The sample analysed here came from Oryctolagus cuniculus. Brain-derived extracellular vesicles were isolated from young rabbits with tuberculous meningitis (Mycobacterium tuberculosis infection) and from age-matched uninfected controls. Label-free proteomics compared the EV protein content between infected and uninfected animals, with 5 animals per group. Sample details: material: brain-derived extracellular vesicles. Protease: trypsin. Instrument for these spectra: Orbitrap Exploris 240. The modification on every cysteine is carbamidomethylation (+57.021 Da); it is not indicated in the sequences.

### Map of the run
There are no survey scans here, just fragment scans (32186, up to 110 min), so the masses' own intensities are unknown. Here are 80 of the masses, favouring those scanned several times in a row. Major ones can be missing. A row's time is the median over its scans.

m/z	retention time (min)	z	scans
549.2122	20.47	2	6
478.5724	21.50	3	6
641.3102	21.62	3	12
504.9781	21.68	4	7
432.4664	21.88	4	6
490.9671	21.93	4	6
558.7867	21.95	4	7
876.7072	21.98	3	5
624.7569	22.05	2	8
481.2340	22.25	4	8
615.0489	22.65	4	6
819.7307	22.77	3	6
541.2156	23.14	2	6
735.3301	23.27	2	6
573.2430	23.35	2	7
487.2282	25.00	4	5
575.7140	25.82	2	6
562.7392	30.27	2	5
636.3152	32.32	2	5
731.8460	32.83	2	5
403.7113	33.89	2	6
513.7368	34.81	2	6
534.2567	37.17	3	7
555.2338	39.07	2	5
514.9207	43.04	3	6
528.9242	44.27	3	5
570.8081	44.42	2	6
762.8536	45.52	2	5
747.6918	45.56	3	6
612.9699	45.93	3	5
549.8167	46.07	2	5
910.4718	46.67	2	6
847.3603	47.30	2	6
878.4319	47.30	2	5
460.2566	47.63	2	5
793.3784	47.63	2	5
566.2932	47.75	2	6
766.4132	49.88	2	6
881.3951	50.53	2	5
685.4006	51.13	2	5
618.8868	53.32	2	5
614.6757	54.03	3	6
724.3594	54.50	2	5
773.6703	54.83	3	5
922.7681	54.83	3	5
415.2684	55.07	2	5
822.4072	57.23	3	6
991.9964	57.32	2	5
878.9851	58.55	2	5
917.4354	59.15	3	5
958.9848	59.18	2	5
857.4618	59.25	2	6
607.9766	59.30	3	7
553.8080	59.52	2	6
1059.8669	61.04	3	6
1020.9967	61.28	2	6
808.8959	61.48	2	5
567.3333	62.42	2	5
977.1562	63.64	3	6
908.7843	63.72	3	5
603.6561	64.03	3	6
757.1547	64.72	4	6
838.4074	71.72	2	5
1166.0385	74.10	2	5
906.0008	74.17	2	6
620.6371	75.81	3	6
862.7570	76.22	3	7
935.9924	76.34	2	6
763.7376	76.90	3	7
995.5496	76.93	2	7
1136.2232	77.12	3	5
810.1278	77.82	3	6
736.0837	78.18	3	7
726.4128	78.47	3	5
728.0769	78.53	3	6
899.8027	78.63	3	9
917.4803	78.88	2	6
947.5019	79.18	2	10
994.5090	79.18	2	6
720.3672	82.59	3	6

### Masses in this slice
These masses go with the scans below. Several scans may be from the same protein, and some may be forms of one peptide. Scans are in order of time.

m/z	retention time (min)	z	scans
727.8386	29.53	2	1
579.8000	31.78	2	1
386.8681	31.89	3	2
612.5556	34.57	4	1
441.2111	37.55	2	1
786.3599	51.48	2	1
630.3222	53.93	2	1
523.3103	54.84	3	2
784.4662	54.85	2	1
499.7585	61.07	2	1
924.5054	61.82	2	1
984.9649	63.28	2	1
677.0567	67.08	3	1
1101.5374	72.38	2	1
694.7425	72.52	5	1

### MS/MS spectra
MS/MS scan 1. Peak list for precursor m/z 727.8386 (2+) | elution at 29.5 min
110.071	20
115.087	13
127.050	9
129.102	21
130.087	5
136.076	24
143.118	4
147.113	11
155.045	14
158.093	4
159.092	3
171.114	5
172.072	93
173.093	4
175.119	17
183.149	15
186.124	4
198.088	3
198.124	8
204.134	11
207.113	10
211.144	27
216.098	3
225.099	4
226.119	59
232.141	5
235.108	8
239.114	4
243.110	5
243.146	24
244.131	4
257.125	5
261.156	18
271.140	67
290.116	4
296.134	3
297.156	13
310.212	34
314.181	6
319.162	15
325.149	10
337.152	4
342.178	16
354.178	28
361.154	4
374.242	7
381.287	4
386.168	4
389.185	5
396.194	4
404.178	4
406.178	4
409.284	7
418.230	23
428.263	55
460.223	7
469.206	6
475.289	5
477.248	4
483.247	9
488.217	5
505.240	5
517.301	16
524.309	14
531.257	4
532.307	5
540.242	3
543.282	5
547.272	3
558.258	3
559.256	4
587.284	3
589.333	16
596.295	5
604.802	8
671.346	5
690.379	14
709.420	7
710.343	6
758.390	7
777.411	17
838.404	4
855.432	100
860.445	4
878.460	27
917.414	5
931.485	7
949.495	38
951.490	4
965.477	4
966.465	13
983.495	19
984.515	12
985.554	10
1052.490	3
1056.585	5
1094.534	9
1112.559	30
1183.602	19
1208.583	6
Marked peaks: y1-NH3 = 158.093 | y1 = 175.119 | y2 = 232.141 | y3-NH3 = 314.181 | internal PQQ = 354.178 | y4 = 428.263 | internal DPQQ = 469.206 | y9-H2O^2 = 483.247 | y5 = 543.282 | y10-H2O^2 = 547.272 | y11-NH3^2 = 596.295 | y11^2 = 604.802 | y6 = 671.346 | y7 = 758.390 | y8-NH3 = 838.404 | y8 = 855.432 | y9-H2O = 965.477 | y9-NH3 = 966.465 | y9 = 983.495 | y10-NH3 = 1094.534 | y11 = 1208.583
Possible peptides: {"MDPQQPSQDPVGR": 0.99}
From: aldehyde oxidase (AOX3, A0A5F9CFN6)

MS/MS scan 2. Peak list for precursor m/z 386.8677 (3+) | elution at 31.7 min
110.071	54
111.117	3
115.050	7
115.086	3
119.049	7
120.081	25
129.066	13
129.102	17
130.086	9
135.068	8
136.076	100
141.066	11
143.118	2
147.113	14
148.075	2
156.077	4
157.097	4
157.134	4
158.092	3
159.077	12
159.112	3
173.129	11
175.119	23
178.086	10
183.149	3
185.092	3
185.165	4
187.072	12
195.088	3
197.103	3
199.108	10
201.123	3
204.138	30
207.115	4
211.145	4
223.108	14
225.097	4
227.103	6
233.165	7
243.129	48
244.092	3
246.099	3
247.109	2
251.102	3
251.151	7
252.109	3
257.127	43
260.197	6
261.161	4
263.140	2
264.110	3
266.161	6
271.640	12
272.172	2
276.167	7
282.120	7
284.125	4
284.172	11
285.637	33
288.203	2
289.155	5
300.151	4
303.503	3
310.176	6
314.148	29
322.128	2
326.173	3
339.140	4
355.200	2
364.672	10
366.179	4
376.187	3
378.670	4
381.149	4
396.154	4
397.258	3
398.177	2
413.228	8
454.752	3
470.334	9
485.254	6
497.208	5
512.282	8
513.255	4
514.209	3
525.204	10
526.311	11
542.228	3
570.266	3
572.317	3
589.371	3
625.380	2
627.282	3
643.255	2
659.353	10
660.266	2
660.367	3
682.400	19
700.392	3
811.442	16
Marked peaks: Imm-H = 110.071 | Imm-Y = 136.076 | y1-NH3 = 158.092 | y1 = 175.119 | y3^2 = 207.115 | a2 = 223.108 | b2 = 251.102 | y2 = 276.167 | internal PEG = 284.125 | y8^3 = 303.503 | y3 = 413.228 | y8^2 = 454.752 | y4 = 526.311 | y5 = 625.380 | y6 = 682.400 | y7 = 811.442
Possible peptides: {"YSPEGVLHTR": 0.99}
From: aldehyde oxidase (AOX3, A0A5F9CFN6)

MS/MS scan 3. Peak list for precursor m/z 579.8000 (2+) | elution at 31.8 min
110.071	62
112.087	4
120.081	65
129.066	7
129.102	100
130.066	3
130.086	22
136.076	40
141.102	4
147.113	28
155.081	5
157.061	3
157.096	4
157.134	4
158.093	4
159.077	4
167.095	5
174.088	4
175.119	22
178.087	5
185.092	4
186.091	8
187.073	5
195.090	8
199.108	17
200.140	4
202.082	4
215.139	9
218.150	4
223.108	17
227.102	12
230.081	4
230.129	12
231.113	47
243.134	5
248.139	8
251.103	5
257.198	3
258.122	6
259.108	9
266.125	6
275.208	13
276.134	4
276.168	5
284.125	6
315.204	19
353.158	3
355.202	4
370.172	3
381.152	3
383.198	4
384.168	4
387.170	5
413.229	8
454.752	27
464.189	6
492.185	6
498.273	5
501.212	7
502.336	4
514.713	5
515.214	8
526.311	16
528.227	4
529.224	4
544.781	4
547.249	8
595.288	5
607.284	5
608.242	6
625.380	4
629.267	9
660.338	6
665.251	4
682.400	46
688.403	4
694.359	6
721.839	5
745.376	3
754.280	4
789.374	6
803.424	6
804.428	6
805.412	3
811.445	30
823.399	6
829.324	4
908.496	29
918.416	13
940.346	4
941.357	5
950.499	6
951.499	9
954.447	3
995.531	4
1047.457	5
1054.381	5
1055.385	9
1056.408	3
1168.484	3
Same neutral mass as scan 2, in a different charge state and at about the same time. The peaks in common include scan 2's y1, y2, y3, y4, y5, y6, y7 and y8^2.
Marked peaks: Imm-H = 110.071 | Imm-R-NH3 = 112.087 | Imm-Y = 136.076 | y1-NH3 = 158.093 | y1 = 175.119 | a2 = 223.108 | b2 = 251.103 | y2 = 276.168 | internal PEG = 284.125 | y3 = 413.229 | y8^2 = 454.752 | y9^2 = 498.273 | y4 = 526.311 | y5 = 625.380 | y6 = 682.400 | y7 = 811.445 | y8 = 908.496 | y9 = 995.531
Possible peptides: {"YSPEGVLHTR": 0.99}
From: aldehyde oxidase (AOX3, A0A5F9CFN6)
Probably co-isolated: QFQDAGHFDADNIKK/3 at m/z 578.61, with y1 = 147.113 | y2 = 275.208 | b2 = 276.134 | y4 = 502.336 | y6 = 688.403 | y7 = 803.424 | y8 = 950.499

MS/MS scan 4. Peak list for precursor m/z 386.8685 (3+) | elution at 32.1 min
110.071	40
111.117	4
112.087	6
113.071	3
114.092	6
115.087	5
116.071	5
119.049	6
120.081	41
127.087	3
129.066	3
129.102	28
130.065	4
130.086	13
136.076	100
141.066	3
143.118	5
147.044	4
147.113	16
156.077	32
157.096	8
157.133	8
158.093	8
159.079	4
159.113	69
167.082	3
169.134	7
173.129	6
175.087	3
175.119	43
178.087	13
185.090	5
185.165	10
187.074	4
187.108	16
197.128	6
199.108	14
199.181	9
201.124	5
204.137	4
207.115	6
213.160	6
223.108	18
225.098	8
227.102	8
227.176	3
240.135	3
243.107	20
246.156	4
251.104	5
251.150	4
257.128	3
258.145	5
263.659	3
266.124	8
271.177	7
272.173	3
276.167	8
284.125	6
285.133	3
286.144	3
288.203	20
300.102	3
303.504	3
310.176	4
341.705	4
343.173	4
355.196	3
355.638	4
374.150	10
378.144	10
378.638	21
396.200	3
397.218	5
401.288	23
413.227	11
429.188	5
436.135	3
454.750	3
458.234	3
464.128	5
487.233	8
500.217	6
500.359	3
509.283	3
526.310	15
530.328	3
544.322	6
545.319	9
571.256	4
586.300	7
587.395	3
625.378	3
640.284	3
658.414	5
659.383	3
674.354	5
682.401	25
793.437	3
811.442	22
Same neutral mass as scan 3, at another charge and at about the same time. Shared peaks include that scan's y1, y2, y3, y4, y5, y6, y7 and y8^2.
Marked peaks: Imm-H = 110.071 | Imm-R-NH3 = 112.087 | Imm-Y = 136.076 | y1-NH3 = 158.093 | y1 = 175.119 | y3^2 = 207.115 | a2 = 223.108 | b2 = 251.104 | y4^2 = 263.659 | y2 = 276.167 | internal PEG = 284.125 | y8^3 = 303.504 | y6^2 = 341.705 | y3-NH3 = 396.200 | y7-H2O^2 = 397.218 | y3 = 413.227 | y8^2 = 454.750 | y4-NH3 = 509.283 | y4 = 526.310 | y5 = 625.378 | y6 = 682.401 | y7-H2O = 793.437 | y7 = 811.442
Possible peptides: {"YSPEGVLHTR": 0.99}
From: aldehyde oxidase (AOX3, A0A5F9CFN6)

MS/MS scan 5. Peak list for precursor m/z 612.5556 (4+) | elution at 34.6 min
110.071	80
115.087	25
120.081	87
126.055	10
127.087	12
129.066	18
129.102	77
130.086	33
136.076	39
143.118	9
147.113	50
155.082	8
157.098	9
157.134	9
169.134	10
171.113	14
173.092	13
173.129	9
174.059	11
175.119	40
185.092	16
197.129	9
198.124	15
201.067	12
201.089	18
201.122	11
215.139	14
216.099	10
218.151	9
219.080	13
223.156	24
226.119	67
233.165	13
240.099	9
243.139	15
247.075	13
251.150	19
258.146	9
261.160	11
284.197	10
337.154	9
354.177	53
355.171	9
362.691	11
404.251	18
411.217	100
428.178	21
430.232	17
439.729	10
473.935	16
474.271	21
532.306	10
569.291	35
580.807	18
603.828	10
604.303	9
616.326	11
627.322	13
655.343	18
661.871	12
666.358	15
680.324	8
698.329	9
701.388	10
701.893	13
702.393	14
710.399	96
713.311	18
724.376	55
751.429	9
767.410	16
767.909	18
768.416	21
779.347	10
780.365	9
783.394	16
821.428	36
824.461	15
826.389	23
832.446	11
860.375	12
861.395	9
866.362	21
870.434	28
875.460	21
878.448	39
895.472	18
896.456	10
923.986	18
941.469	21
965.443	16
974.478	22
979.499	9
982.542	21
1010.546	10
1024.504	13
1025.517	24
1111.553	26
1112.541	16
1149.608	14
Marked peaks: Imm-H = 110.071 | y1-H2O = 129.102 | y1-NH3 = 130.086 | y1 = 147.113 | a2 = 219.080 | b2 = 247.075 | y5-NH3^2 = 258.146 | internal PQQ = 354.177 | y4 = 404.251 | internal PSQD = 428.178 | y13^3 = 473.935 | y13^3 isotope = 474.271 | y5 = 532.306 | y11-NH3^2 = 603.828 | y17^3 = 616.326 | y12^2 = 661.871 | y13-H2O^2 = 701.388 | y13-NH3^2 = 701.893 | y13-NH3^2 isotope = 702.393 | y13^2 = 710.399 | y14^2 = 767.909 | y14^2 isotope = 768.416 | y16^2 = 875.460 | y17^2 = 923.986 | y18-NH3^2 = 979.499 | y9 = 1010.546
Possible peptides: {"MDPQQPSQDPVGRPIMHQSGIK isolated at M+1": 0.90}
From: aldehyde oxidase (AOX3, A0A5F9CFN6)

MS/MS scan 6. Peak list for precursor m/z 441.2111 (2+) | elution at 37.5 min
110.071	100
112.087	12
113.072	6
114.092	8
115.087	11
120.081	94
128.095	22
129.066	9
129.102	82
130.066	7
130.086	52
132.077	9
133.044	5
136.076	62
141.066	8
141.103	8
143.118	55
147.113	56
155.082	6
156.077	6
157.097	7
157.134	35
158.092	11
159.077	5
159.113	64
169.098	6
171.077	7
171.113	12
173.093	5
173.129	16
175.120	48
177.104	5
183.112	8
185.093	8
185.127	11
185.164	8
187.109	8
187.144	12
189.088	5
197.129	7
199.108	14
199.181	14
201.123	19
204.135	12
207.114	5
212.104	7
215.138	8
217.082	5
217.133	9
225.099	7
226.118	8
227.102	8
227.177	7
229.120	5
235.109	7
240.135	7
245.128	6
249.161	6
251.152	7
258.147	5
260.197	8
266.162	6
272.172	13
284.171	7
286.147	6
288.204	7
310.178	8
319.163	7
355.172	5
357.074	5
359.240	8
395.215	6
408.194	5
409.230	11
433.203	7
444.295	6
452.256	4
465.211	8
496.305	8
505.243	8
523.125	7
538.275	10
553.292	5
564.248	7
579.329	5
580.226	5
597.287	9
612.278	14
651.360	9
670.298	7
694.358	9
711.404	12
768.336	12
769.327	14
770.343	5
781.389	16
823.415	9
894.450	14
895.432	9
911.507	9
Marked peaks: Imm-F = 120.081 | y1-H2O = 129.102 | y1-NH3 = 130.086 | a2 = 143.118 | y1 = 147.113 | b2 = 171.113 | y2-NH3 = 187.109 | y2 = 204.135 | y3 = 319.163 | y4 = 433.203 | y5 = 564.248 | y7 = 768.336
Possible peptides: {"IGFMNN[+0.9840]GK": 0.95}
From: aldehyde oxidase (AOX3, A0A5F9CFN6)

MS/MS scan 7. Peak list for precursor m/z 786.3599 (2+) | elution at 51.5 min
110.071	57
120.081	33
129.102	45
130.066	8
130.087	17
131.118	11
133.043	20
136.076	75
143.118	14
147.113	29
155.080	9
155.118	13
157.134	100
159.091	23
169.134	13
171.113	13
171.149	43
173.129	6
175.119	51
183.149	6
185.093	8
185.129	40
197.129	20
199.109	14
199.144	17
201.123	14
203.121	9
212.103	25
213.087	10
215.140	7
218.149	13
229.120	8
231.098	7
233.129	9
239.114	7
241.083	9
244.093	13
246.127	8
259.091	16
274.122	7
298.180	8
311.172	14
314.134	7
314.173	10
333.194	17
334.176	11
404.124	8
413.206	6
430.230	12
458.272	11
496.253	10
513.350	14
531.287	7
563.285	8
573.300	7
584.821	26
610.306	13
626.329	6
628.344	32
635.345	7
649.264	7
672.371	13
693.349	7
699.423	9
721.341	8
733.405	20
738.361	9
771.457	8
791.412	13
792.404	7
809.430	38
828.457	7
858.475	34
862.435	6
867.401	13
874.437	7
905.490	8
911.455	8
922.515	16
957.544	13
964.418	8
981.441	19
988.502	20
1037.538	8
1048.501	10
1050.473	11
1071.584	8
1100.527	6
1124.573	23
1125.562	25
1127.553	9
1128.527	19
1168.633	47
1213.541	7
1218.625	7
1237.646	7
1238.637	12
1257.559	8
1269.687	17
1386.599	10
Marked peaks: Imm-F = 120.081 | y1-H2O = 129.102 | y1-NH3 = 130.087 | Imm-Y = 136.076 | y1 = 147.113 | a2 = 157.134 | Imm-W = 159.091 | b2 = 185.129 | b3 = 314.173 | y2 = 333.194 | y3 = 496.253 | y4 = 610.306 | y5-NH3 = 721.341 | y5 = 738.361 | y6 = 867.401 | y7-NH3 = 964.418 | y7 = 981.441 | y8 = 1128.527 | y9 = 1257.559 | y10 = 1386.599
Possible peptides: {"AIEEFNEQNYWK isolated at M+1": 0.99}
From: aldehyde oxidase (AOX3, A0A5F9CFN6)

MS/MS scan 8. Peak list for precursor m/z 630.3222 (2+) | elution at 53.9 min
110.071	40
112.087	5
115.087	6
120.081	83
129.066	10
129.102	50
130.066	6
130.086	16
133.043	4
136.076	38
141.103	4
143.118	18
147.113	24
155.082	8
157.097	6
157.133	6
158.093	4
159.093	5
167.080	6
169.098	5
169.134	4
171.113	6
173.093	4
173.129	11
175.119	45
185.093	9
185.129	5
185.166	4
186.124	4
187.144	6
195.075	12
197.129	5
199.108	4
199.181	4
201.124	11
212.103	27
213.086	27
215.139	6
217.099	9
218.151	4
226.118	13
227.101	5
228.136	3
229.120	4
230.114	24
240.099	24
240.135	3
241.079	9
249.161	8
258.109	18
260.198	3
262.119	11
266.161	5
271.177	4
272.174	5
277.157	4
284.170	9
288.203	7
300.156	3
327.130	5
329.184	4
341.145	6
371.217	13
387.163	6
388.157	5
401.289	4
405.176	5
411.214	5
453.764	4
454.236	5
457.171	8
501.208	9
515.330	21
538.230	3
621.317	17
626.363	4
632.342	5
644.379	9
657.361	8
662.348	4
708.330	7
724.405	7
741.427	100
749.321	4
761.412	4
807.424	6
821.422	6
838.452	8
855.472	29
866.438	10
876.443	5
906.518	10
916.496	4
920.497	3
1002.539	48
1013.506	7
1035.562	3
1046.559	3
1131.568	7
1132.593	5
Marked peaks: Imm-R-NH3 = 112.087 | Imm-F = 120.081 | y1-NH3 = 158.093 | y1 = 175.119 | internal NP = 212.103 | internal NL = 228.136 | a2 = 230.114 | b2-H2O = 240.099 | b2-NH3 = 241.079 | b2 = 258.109 | internal FN = 262.119 | y2-NH3 = 271.177 | y2 = 288.203 | internal NPE = 341.145 | y6^2 = 371.217 | b3-H2O = 387.163 | y3 = 401.289 | b3 = 405.176 | b4-H2O = 501.208 | y4 = 515.330 | p-H2O^2 = 621.317 | y5-H2O = 626.363 | y5 = 644.379 | y6-NH3 = 724.405 | y6 = 741.427 | y7-NH3 = 838.452 | y7 = 855.472 | y8 = 1002.539 | y9 = 1131.568
Possible peptides: {"QEFNPENLIR": 0.99}
From: aldehyde oxidase (AOX3, A0A5F9CFN6)

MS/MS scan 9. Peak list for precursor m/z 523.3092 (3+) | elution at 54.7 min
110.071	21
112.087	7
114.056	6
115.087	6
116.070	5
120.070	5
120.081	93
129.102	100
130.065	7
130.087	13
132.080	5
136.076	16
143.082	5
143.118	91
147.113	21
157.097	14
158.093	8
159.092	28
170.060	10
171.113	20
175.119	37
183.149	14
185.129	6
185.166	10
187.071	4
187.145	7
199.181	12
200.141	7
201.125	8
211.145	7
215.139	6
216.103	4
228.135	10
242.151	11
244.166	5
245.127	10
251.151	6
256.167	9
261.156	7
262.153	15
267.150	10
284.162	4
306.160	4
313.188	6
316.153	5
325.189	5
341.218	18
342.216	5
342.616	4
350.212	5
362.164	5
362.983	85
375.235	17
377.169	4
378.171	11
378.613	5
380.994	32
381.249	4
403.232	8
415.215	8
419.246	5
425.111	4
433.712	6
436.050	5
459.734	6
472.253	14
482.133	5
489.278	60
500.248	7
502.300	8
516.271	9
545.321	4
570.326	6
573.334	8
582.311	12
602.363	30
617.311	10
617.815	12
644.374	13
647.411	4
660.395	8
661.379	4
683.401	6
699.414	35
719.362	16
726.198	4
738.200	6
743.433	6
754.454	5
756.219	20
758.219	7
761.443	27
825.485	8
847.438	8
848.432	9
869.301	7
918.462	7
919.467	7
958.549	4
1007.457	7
Marked peaks: y1-H2O = 129.102 | y1-NH3 = 130.087 | b3-H2O^2 = 143.082 | y1 = 147.113 | y2 = 261.156 | y4 = 403.232 | y5 = 502.300 | b6 = 570.326 | y6 = 573.334 | y7 = 644.374 | b8 = 754.454 | b9 = 825.485
Possible peptides: {"SSKPGLLAAVAAVAANK": 0.90}
From: aldehyde oxidase (AOX3, A0A5F9CFN6)

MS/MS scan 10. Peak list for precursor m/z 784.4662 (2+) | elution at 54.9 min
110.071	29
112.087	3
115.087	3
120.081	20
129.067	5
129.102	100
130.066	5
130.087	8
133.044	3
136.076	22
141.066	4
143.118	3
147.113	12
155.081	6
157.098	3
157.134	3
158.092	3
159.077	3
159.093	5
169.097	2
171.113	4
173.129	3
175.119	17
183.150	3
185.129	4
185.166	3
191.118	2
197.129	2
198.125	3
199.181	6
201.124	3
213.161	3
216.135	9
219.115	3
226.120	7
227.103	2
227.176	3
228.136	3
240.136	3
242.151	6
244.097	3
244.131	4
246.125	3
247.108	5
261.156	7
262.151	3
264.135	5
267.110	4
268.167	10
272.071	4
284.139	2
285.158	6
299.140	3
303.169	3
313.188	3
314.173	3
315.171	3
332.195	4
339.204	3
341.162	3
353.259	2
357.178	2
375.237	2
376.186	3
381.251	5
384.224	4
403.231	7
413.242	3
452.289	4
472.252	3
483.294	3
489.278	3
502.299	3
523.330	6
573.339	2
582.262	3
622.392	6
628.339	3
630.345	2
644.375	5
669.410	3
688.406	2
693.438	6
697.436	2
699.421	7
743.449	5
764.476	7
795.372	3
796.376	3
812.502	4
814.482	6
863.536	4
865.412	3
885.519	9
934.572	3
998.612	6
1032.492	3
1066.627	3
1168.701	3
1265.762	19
The same neutral mass as scan 9, in a different charge state and at about the same time. Recurring here: that scan's y1, y2, y4, y5, y6 and y7.
Marked peaks: y1-H2O = 129.102 | y1-NH3 = 130.087 | y1 = 147.113 | internal AAV = 242.151 | y2-NH3 = 244.131 | y2 = 261.156 | internal PGL = 268.167 | b3-H2O = 285.158 | b3 = 303.169 | internal SKP = 313.188 | y3-NH3 = 315.171 | y3 = 332.195 | internal PGLL = 381.251 | y4 = 403.231 | b9^2 = 413.242 | internal PGLLA = 452.289 | y5 = 502.299 | internal PGLLAA = 523.330 | y6 = 573.339 | y7 = 644.375 | y15^2 = 697.436 | y8 = 743.449 | y9 = 814.482 | y10 = 885.519 | y11 = 998.612 | b12 = 1066.627 | y13 = 1168.701 | y14 = 1265.762
Possible peptides: {"SSKPGLLAAVAAVAANK": 0.99}
From: aldehyde oxidase (AOX3, A0A5F9CFN6)

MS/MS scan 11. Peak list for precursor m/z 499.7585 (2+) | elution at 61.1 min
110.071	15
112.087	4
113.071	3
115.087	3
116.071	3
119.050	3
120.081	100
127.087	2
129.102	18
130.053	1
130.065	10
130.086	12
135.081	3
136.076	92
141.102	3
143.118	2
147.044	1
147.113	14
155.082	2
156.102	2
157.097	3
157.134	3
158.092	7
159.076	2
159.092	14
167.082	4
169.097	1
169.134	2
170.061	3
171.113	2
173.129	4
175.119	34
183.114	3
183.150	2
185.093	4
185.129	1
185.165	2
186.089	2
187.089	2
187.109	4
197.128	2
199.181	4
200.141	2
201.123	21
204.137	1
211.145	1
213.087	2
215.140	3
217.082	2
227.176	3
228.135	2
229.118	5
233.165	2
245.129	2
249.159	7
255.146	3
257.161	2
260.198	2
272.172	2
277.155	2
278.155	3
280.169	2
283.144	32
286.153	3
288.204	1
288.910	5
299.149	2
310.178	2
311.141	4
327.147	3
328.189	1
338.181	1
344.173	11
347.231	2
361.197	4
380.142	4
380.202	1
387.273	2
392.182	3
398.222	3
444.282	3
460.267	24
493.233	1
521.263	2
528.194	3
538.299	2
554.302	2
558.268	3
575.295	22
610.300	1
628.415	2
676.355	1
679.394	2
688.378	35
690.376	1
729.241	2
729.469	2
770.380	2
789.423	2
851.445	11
Marked peaks: Imm-R-NH3 = 112.087 | Imm-F = 120.081 | Imm-Y = 136.076 | y1-NH3 = 158.092 | Imm-W = 159.092 | y1 = 175.119 | internal ID-CO = 201.123 | internal ID = 229.118 | internal YI-CO = 249.159 | internal YI = 277.155 | a2 = 283.144 | internal VW = 286.153 | b2 = 311.141 | internal IDV = 328.189 | y2-NH3 = 344.173 | y2 = 361.197 | internal YID = 392.182 | y3 = 460.267 | y4-NH3 = 558.268 | y4 = 575.295 | y5 = 688.378 | y6 = 851.445
Possible peptides: {"FYIDVWR": 0.99}
From: aldehyde oxidase (AOX3, A0A5F9CFN6)

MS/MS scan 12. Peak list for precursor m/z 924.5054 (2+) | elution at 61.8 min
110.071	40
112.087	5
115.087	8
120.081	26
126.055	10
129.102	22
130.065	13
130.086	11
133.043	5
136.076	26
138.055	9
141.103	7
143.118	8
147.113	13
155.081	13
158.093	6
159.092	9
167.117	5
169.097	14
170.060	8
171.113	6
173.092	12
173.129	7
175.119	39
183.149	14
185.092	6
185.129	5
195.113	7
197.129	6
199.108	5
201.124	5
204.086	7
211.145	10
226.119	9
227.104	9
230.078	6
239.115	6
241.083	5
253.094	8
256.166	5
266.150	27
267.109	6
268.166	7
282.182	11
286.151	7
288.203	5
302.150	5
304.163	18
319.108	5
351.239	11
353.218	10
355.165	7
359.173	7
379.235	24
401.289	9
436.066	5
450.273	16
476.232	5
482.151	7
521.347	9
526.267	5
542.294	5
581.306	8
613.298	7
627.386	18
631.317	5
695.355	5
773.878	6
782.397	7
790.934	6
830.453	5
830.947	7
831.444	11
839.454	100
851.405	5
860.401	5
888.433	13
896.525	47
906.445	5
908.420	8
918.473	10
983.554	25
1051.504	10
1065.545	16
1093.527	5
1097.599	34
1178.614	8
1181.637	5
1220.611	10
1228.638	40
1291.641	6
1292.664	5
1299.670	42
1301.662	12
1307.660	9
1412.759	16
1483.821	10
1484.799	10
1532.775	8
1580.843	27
Marked peaks: Imm-R-NH3 = 112.087 | a2 = 143.118 | y1-NH3 = 158.093 | b2 = 171.113 | y1 = 175.119 | internal ALA = 256.166 | internal PPA = 266.150 | b3 = 268.166 | internal PAL = 282.182 | y2 = 288.203 | internal PALA = 353.218 | internal LPPA = 379.235 | y3 = 401.289 | internal PPALA = 450.273 | y5 = 627.386 | y15^2 = 790.934 | y16-H2O^2 = 830.453 | y16-NH3^2 = 830.947 | y16-NH3^2 isotope = 831.444 | y16^2 = 839.454 | y8 = 896.525 | y9 = 983.554 | y10 = 1097.599 | y11 = 1228.638 | y12 = 1299.670 | b14-NH3 = 1301.662 | y13 = 1412.759 | y15 = 1580.843
Possible peptides: {"GLPPALAMNSPATPELIR": 0.99}
From: aldehyde oxidase (AOX3, A0A5F9CFN6)

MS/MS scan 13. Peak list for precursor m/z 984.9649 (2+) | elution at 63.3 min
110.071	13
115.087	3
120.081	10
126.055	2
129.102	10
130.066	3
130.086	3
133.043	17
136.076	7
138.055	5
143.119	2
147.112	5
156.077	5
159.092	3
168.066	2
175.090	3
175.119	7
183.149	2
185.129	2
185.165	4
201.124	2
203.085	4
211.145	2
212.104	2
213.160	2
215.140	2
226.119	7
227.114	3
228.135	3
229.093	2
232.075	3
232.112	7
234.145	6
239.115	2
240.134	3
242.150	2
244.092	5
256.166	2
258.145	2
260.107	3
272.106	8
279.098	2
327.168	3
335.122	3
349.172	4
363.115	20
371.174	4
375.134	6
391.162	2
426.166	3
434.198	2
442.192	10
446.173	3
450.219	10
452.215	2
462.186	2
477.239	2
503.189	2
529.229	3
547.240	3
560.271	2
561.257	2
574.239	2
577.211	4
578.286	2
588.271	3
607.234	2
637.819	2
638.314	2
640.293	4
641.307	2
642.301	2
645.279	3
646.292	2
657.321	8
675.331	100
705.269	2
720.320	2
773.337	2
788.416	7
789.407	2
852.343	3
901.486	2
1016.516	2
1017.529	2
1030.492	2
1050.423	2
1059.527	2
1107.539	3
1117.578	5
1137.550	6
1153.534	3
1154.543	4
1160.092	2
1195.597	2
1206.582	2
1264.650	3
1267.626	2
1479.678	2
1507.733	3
Marked peaks: Imm-F = 120.081 | y1-H2O = 129.102 | y1-NH3 = 130.086 | Imm-C(cam) = 133.043 | y1 = 147.112 | a2 = 175.090 | internal IP-CO = 183.149 | b2 = 203.085 | internal IP = 211.145 | internal PQ = 226.119 | internal AC = 232.075 | internal CV-CO = 232.112 | y2 = 234.145 | internal DQ = 244.092 | internal CV = 260.107 | internal PQT = 327.168 | a3 = 335.122 | y3 = 349.172 | b3 = 363.115 | internal CVD = 375.134 | internal DQF = 391.162 | internal PQTD = 442.192 | internal ACVD = 446.173 | y4 = 450.219 | b4 = 462.186 | internal CVDQ = 503.189 | internal PQTDS = 529.229 | y5-H2O = 560.271 | y5-NH3 = 561.257 | b5 = 577.211 | y5 = 578.286 | y6-H2O = 657.321 | y6 = 675.331 | b6 = 705.269 | y7 = 788.416 | b7 = 852.343 | y8 = 901.486 | y9 = 1016.516 | y10 = 1117.578 | y11 = 1264.650 | y13 = 1507.733
Possible peptides: {"MACVDQFTDLIPQTDSK": 0.90}
From: aldehyde oxidase (AOX3, A0A5F9CFN6)

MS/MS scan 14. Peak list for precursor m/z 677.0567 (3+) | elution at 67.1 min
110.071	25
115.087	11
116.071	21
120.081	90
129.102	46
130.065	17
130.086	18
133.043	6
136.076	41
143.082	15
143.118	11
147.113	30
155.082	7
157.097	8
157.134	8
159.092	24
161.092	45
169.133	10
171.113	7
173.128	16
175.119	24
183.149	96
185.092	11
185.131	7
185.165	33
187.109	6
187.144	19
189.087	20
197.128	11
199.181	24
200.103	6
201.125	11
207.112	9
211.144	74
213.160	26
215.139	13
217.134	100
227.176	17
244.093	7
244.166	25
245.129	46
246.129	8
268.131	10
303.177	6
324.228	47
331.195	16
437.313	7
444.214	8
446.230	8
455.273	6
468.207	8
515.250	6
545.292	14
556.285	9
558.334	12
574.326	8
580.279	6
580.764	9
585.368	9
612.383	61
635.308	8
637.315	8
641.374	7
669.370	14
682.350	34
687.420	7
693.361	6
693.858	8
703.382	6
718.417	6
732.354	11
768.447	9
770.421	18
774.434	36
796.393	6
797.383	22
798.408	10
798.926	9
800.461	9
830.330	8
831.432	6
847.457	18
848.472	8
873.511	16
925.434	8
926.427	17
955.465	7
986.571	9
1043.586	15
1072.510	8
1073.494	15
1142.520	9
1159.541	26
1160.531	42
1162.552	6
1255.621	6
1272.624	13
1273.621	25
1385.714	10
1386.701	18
Marked peaks: y1-H2O = 129.102 | y1-NH3 = 130.086 | Imm-Y = 136.076 | y1 = 147.113 | a2 = 185.165 | b2 = 213.160 | y5 = 574.326 | b6 = 718.417 | y7 = 774.434 | b7 = 847.457 | y8 = 873.511 | y9 = 986.571 | b9 = 1043.586
Possible peptides: {"IVYKDVEPVIVSIQDAIK": 0.90}
From: aldehyde oxidase (AOX3, A0A5F9CFN6)
Probably co-isolated: TSPFPILLSFENHVDSPK/3 at m/z 676.68, with b2 = 189.087 | y2 = 244.166 | y5 = 545.292 | y6 = 682.350 | y7 = 796.393 | y8 = 925.434 | y9 = 1072.510 | y10 = 1159.541 | y11 = 1272.624 | y12 = 1385.714

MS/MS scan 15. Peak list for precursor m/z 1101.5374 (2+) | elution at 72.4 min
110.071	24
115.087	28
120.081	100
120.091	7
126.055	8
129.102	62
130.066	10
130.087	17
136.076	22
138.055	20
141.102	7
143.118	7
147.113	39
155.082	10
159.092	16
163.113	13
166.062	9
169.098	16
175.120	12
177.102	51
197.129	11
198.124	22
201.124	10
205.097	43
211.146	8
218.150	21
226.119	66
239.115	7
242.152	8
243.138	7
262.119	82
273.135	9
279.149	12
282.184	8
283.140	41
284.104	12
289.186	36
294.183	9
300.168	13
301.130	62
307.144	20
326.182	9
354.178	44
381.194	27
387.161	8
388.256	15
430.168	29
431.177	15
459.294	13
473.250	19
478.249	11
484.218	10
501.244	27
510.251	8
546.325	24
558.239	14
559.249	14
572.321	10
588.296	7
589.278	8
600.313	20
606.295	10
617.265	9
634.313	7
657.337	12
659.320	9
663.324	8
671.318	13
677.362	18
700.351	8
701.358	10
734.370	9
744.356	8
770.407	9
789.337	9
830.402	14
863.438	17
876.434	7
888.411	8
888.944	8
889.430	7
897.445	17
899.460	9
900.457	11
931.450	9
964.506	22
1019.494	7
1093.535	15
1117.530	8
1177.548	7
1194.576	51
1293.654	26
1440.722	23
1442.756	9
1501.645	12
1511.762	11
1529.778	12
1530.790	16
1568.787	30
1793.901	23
Marked peaks: Imm-F = 120.081 | y1-H2O = 129.102 | y1-NH3 = 130.087 | y1 = 147.113 | Imm-W = 159.092 | a2 = 177.102 | internal PQ-CO = 198.124 | y2-NH3 = 201.124 | b2 = 205.097 | y2 = 218.150 | internal PQ = 226.119 | internal AVA = 242.152 | b3 = 262.119 | internal PQG = 283.140 | y3 = 289.186 | internal PQGA = 354.178 | y4 = 388.256 | y5 = 459.294 | internal PQGAF = 501.244 | y6 = 546.325 | y11-NH3^2 = 589.278 | internal PQGAFV = 600.313 | b6-NH3 = 617.265 | y7 = 677.362 | b8-H2O = 744.356 | y8 = 863.438 | y17-NH3^2 = 888.944 | y17^2 = 897.445 | y9 = 964.506 | y10 = 1093.535 | y11-NH3 = 1177.548 | y11 = 1194.576 | y12 = 1293.654 | y13 = 1440.722 | y14 = 1511.762 | y15 = 1568.787 | y17 = 1793.901
Possible peptides: {"GFGFPQGAFVTETWMSAVAAK": 0.99}
From: aldehyde oxidase (AOX3, A0A5F9CFN6)

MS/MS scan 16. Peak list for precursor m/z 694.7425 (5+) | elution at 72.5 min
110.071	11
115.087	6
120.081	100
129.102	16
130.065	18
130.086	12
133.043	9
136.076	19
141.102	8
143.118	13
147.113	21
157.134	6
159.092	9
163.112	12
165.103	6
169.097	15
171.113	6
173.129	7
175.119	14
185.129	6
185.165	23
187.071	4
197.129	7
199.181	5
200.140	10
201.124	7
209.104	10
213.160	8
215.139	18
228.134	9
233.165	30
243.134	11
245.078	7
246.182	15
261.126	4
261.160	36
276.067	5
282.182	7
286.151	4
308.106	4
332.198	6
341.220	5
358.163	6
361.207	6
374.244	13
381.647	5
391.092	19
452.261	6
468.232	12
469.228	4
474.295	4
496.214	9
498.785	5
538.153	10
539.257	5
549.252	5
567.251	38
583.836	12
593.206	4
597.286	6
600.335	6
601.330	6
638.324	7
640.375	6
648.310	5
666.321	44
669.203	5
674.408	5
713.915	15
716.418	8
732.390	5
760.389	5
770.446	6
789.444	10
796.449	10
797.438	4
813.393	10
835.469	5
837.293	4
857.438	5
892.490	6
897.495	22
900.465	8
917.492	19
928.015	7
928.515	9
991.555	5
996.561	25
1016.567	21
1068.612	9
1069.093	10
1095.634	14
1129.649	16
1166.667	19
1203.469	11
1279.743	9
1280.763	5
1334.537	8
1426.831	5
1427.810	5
Marked peaks: Imm-H = 110.071 | Imm-F = 120.081 | y1-H2O = 129.102 | y1-NH3 = 130.086 | Imm-C(cam) = 133.043 | internal PA-CO = 141.102 | internal AV-CO = 143.118 | y1 = 147.113 | internal AL-CO = 157.134 | internal PA = 169.097 | internal AV = 171.113 | internal AL = 185.129 | internal GE = 187.071 | y2-H2O = 200.140 | y2-NH3 = 201.124 | b2 = 209.104 | internal EL-CO = 215.139 | internal LF-CO = 233.165 | internal EL = 243.134 | internal DE = 245.078 | internal LF = 261.160 | internal CD = 276.067 | internal PAL = 282.182 | internal FC = 308.106 | internal FLA = 332.198 | internal DEL = 358.163 | internal LFL = 374.244 | internal CDD = 391.092 | y4 = 452.261 | b5 = 496.214 | y9^2 = 498.785 | a6 = 539.257 | b6-H2O = 549.252 | b6 = 567.251 | y11^2 = 583.836 | internal PALADE = 597.286 | a7 = 638.324 | y12^2 = 640.375 | b7-H2O = 648.310 | b7 = 666.321 | y13^2 = 713.915 | y14^2 = 770.446 | y7 = 796.449 | b8 = 813.393 | y16^2 = 892.490 | y8 = 897.495 | y17^2 = 928.015 | y17^2 isotope = 928.515 | y9 = 996.561 | y20^2 = 1068.612 | y10 = 1095.634 | y11 = 1166.667 | b11 = 1203.469 | y12 = 1279.743 | b12 = 1334.537 | y13 = 1426.831
Possible peptides: {"HATGEAVFCDDMPALADELFLAVVTSTRPHAK": 0.99}
From: aldehyde oxidase (AOX3, A0A5F9CFN6)

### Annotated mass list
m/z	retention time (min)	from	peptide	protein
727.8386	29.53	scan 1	MDPQQPSQDPVGR	AOX3
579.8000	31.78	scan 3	YSPEGVLHTR	AOX3
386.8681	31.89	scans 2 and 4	YSPEGVLHTR	AOX3
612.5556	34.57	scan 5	MDPQQPSQDPVGRPIMHQSGIK isolated at M+1	AOX3
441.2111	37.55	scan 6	IGFMNN[+0.9840]GK	AOX3
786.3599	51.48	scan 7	AIEEFNEQNYWK isolated at M+1	AOX3
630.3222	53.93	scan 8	QEFNPENLIR	AOX3
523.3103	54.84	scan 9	SSKPGLLAAVAAVAANK	AOX3
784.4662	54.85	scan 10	SSKPGLLAAVAAVAANK	AOX3
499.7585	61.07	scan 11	FYIDVWR	AOX3
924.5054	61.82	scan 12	GLPPALAMNSPATPELIR	AOX3
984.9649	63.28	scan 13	MACVDQFTDLIPQTDSK	AOX3
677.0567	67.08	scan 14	IVYKDVEPVIVSIQDAIK	AOX3
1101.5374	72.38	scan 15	GFGFPQGAFVTETWMSAVAAK	AOX3
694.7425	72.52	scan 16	HATGEAVFCDDMPALADELFLAVVTSTRPHAK	AOX3

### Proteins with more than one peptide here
- Scans 1, 2, 3, 4, 5, 6, 7, 8, 9, 10, 11, 12, 13, 14, 15 and 16: 13 peptides of aldehyde oxidase (AOX3, A0A5F9CFN6). These scans cover residues 526-532, 570-623, 691-708, 807-823, 853-860, 918-938, 962-971, 988-999, 1218-1227 and 1291-1325 of its 1335 residues.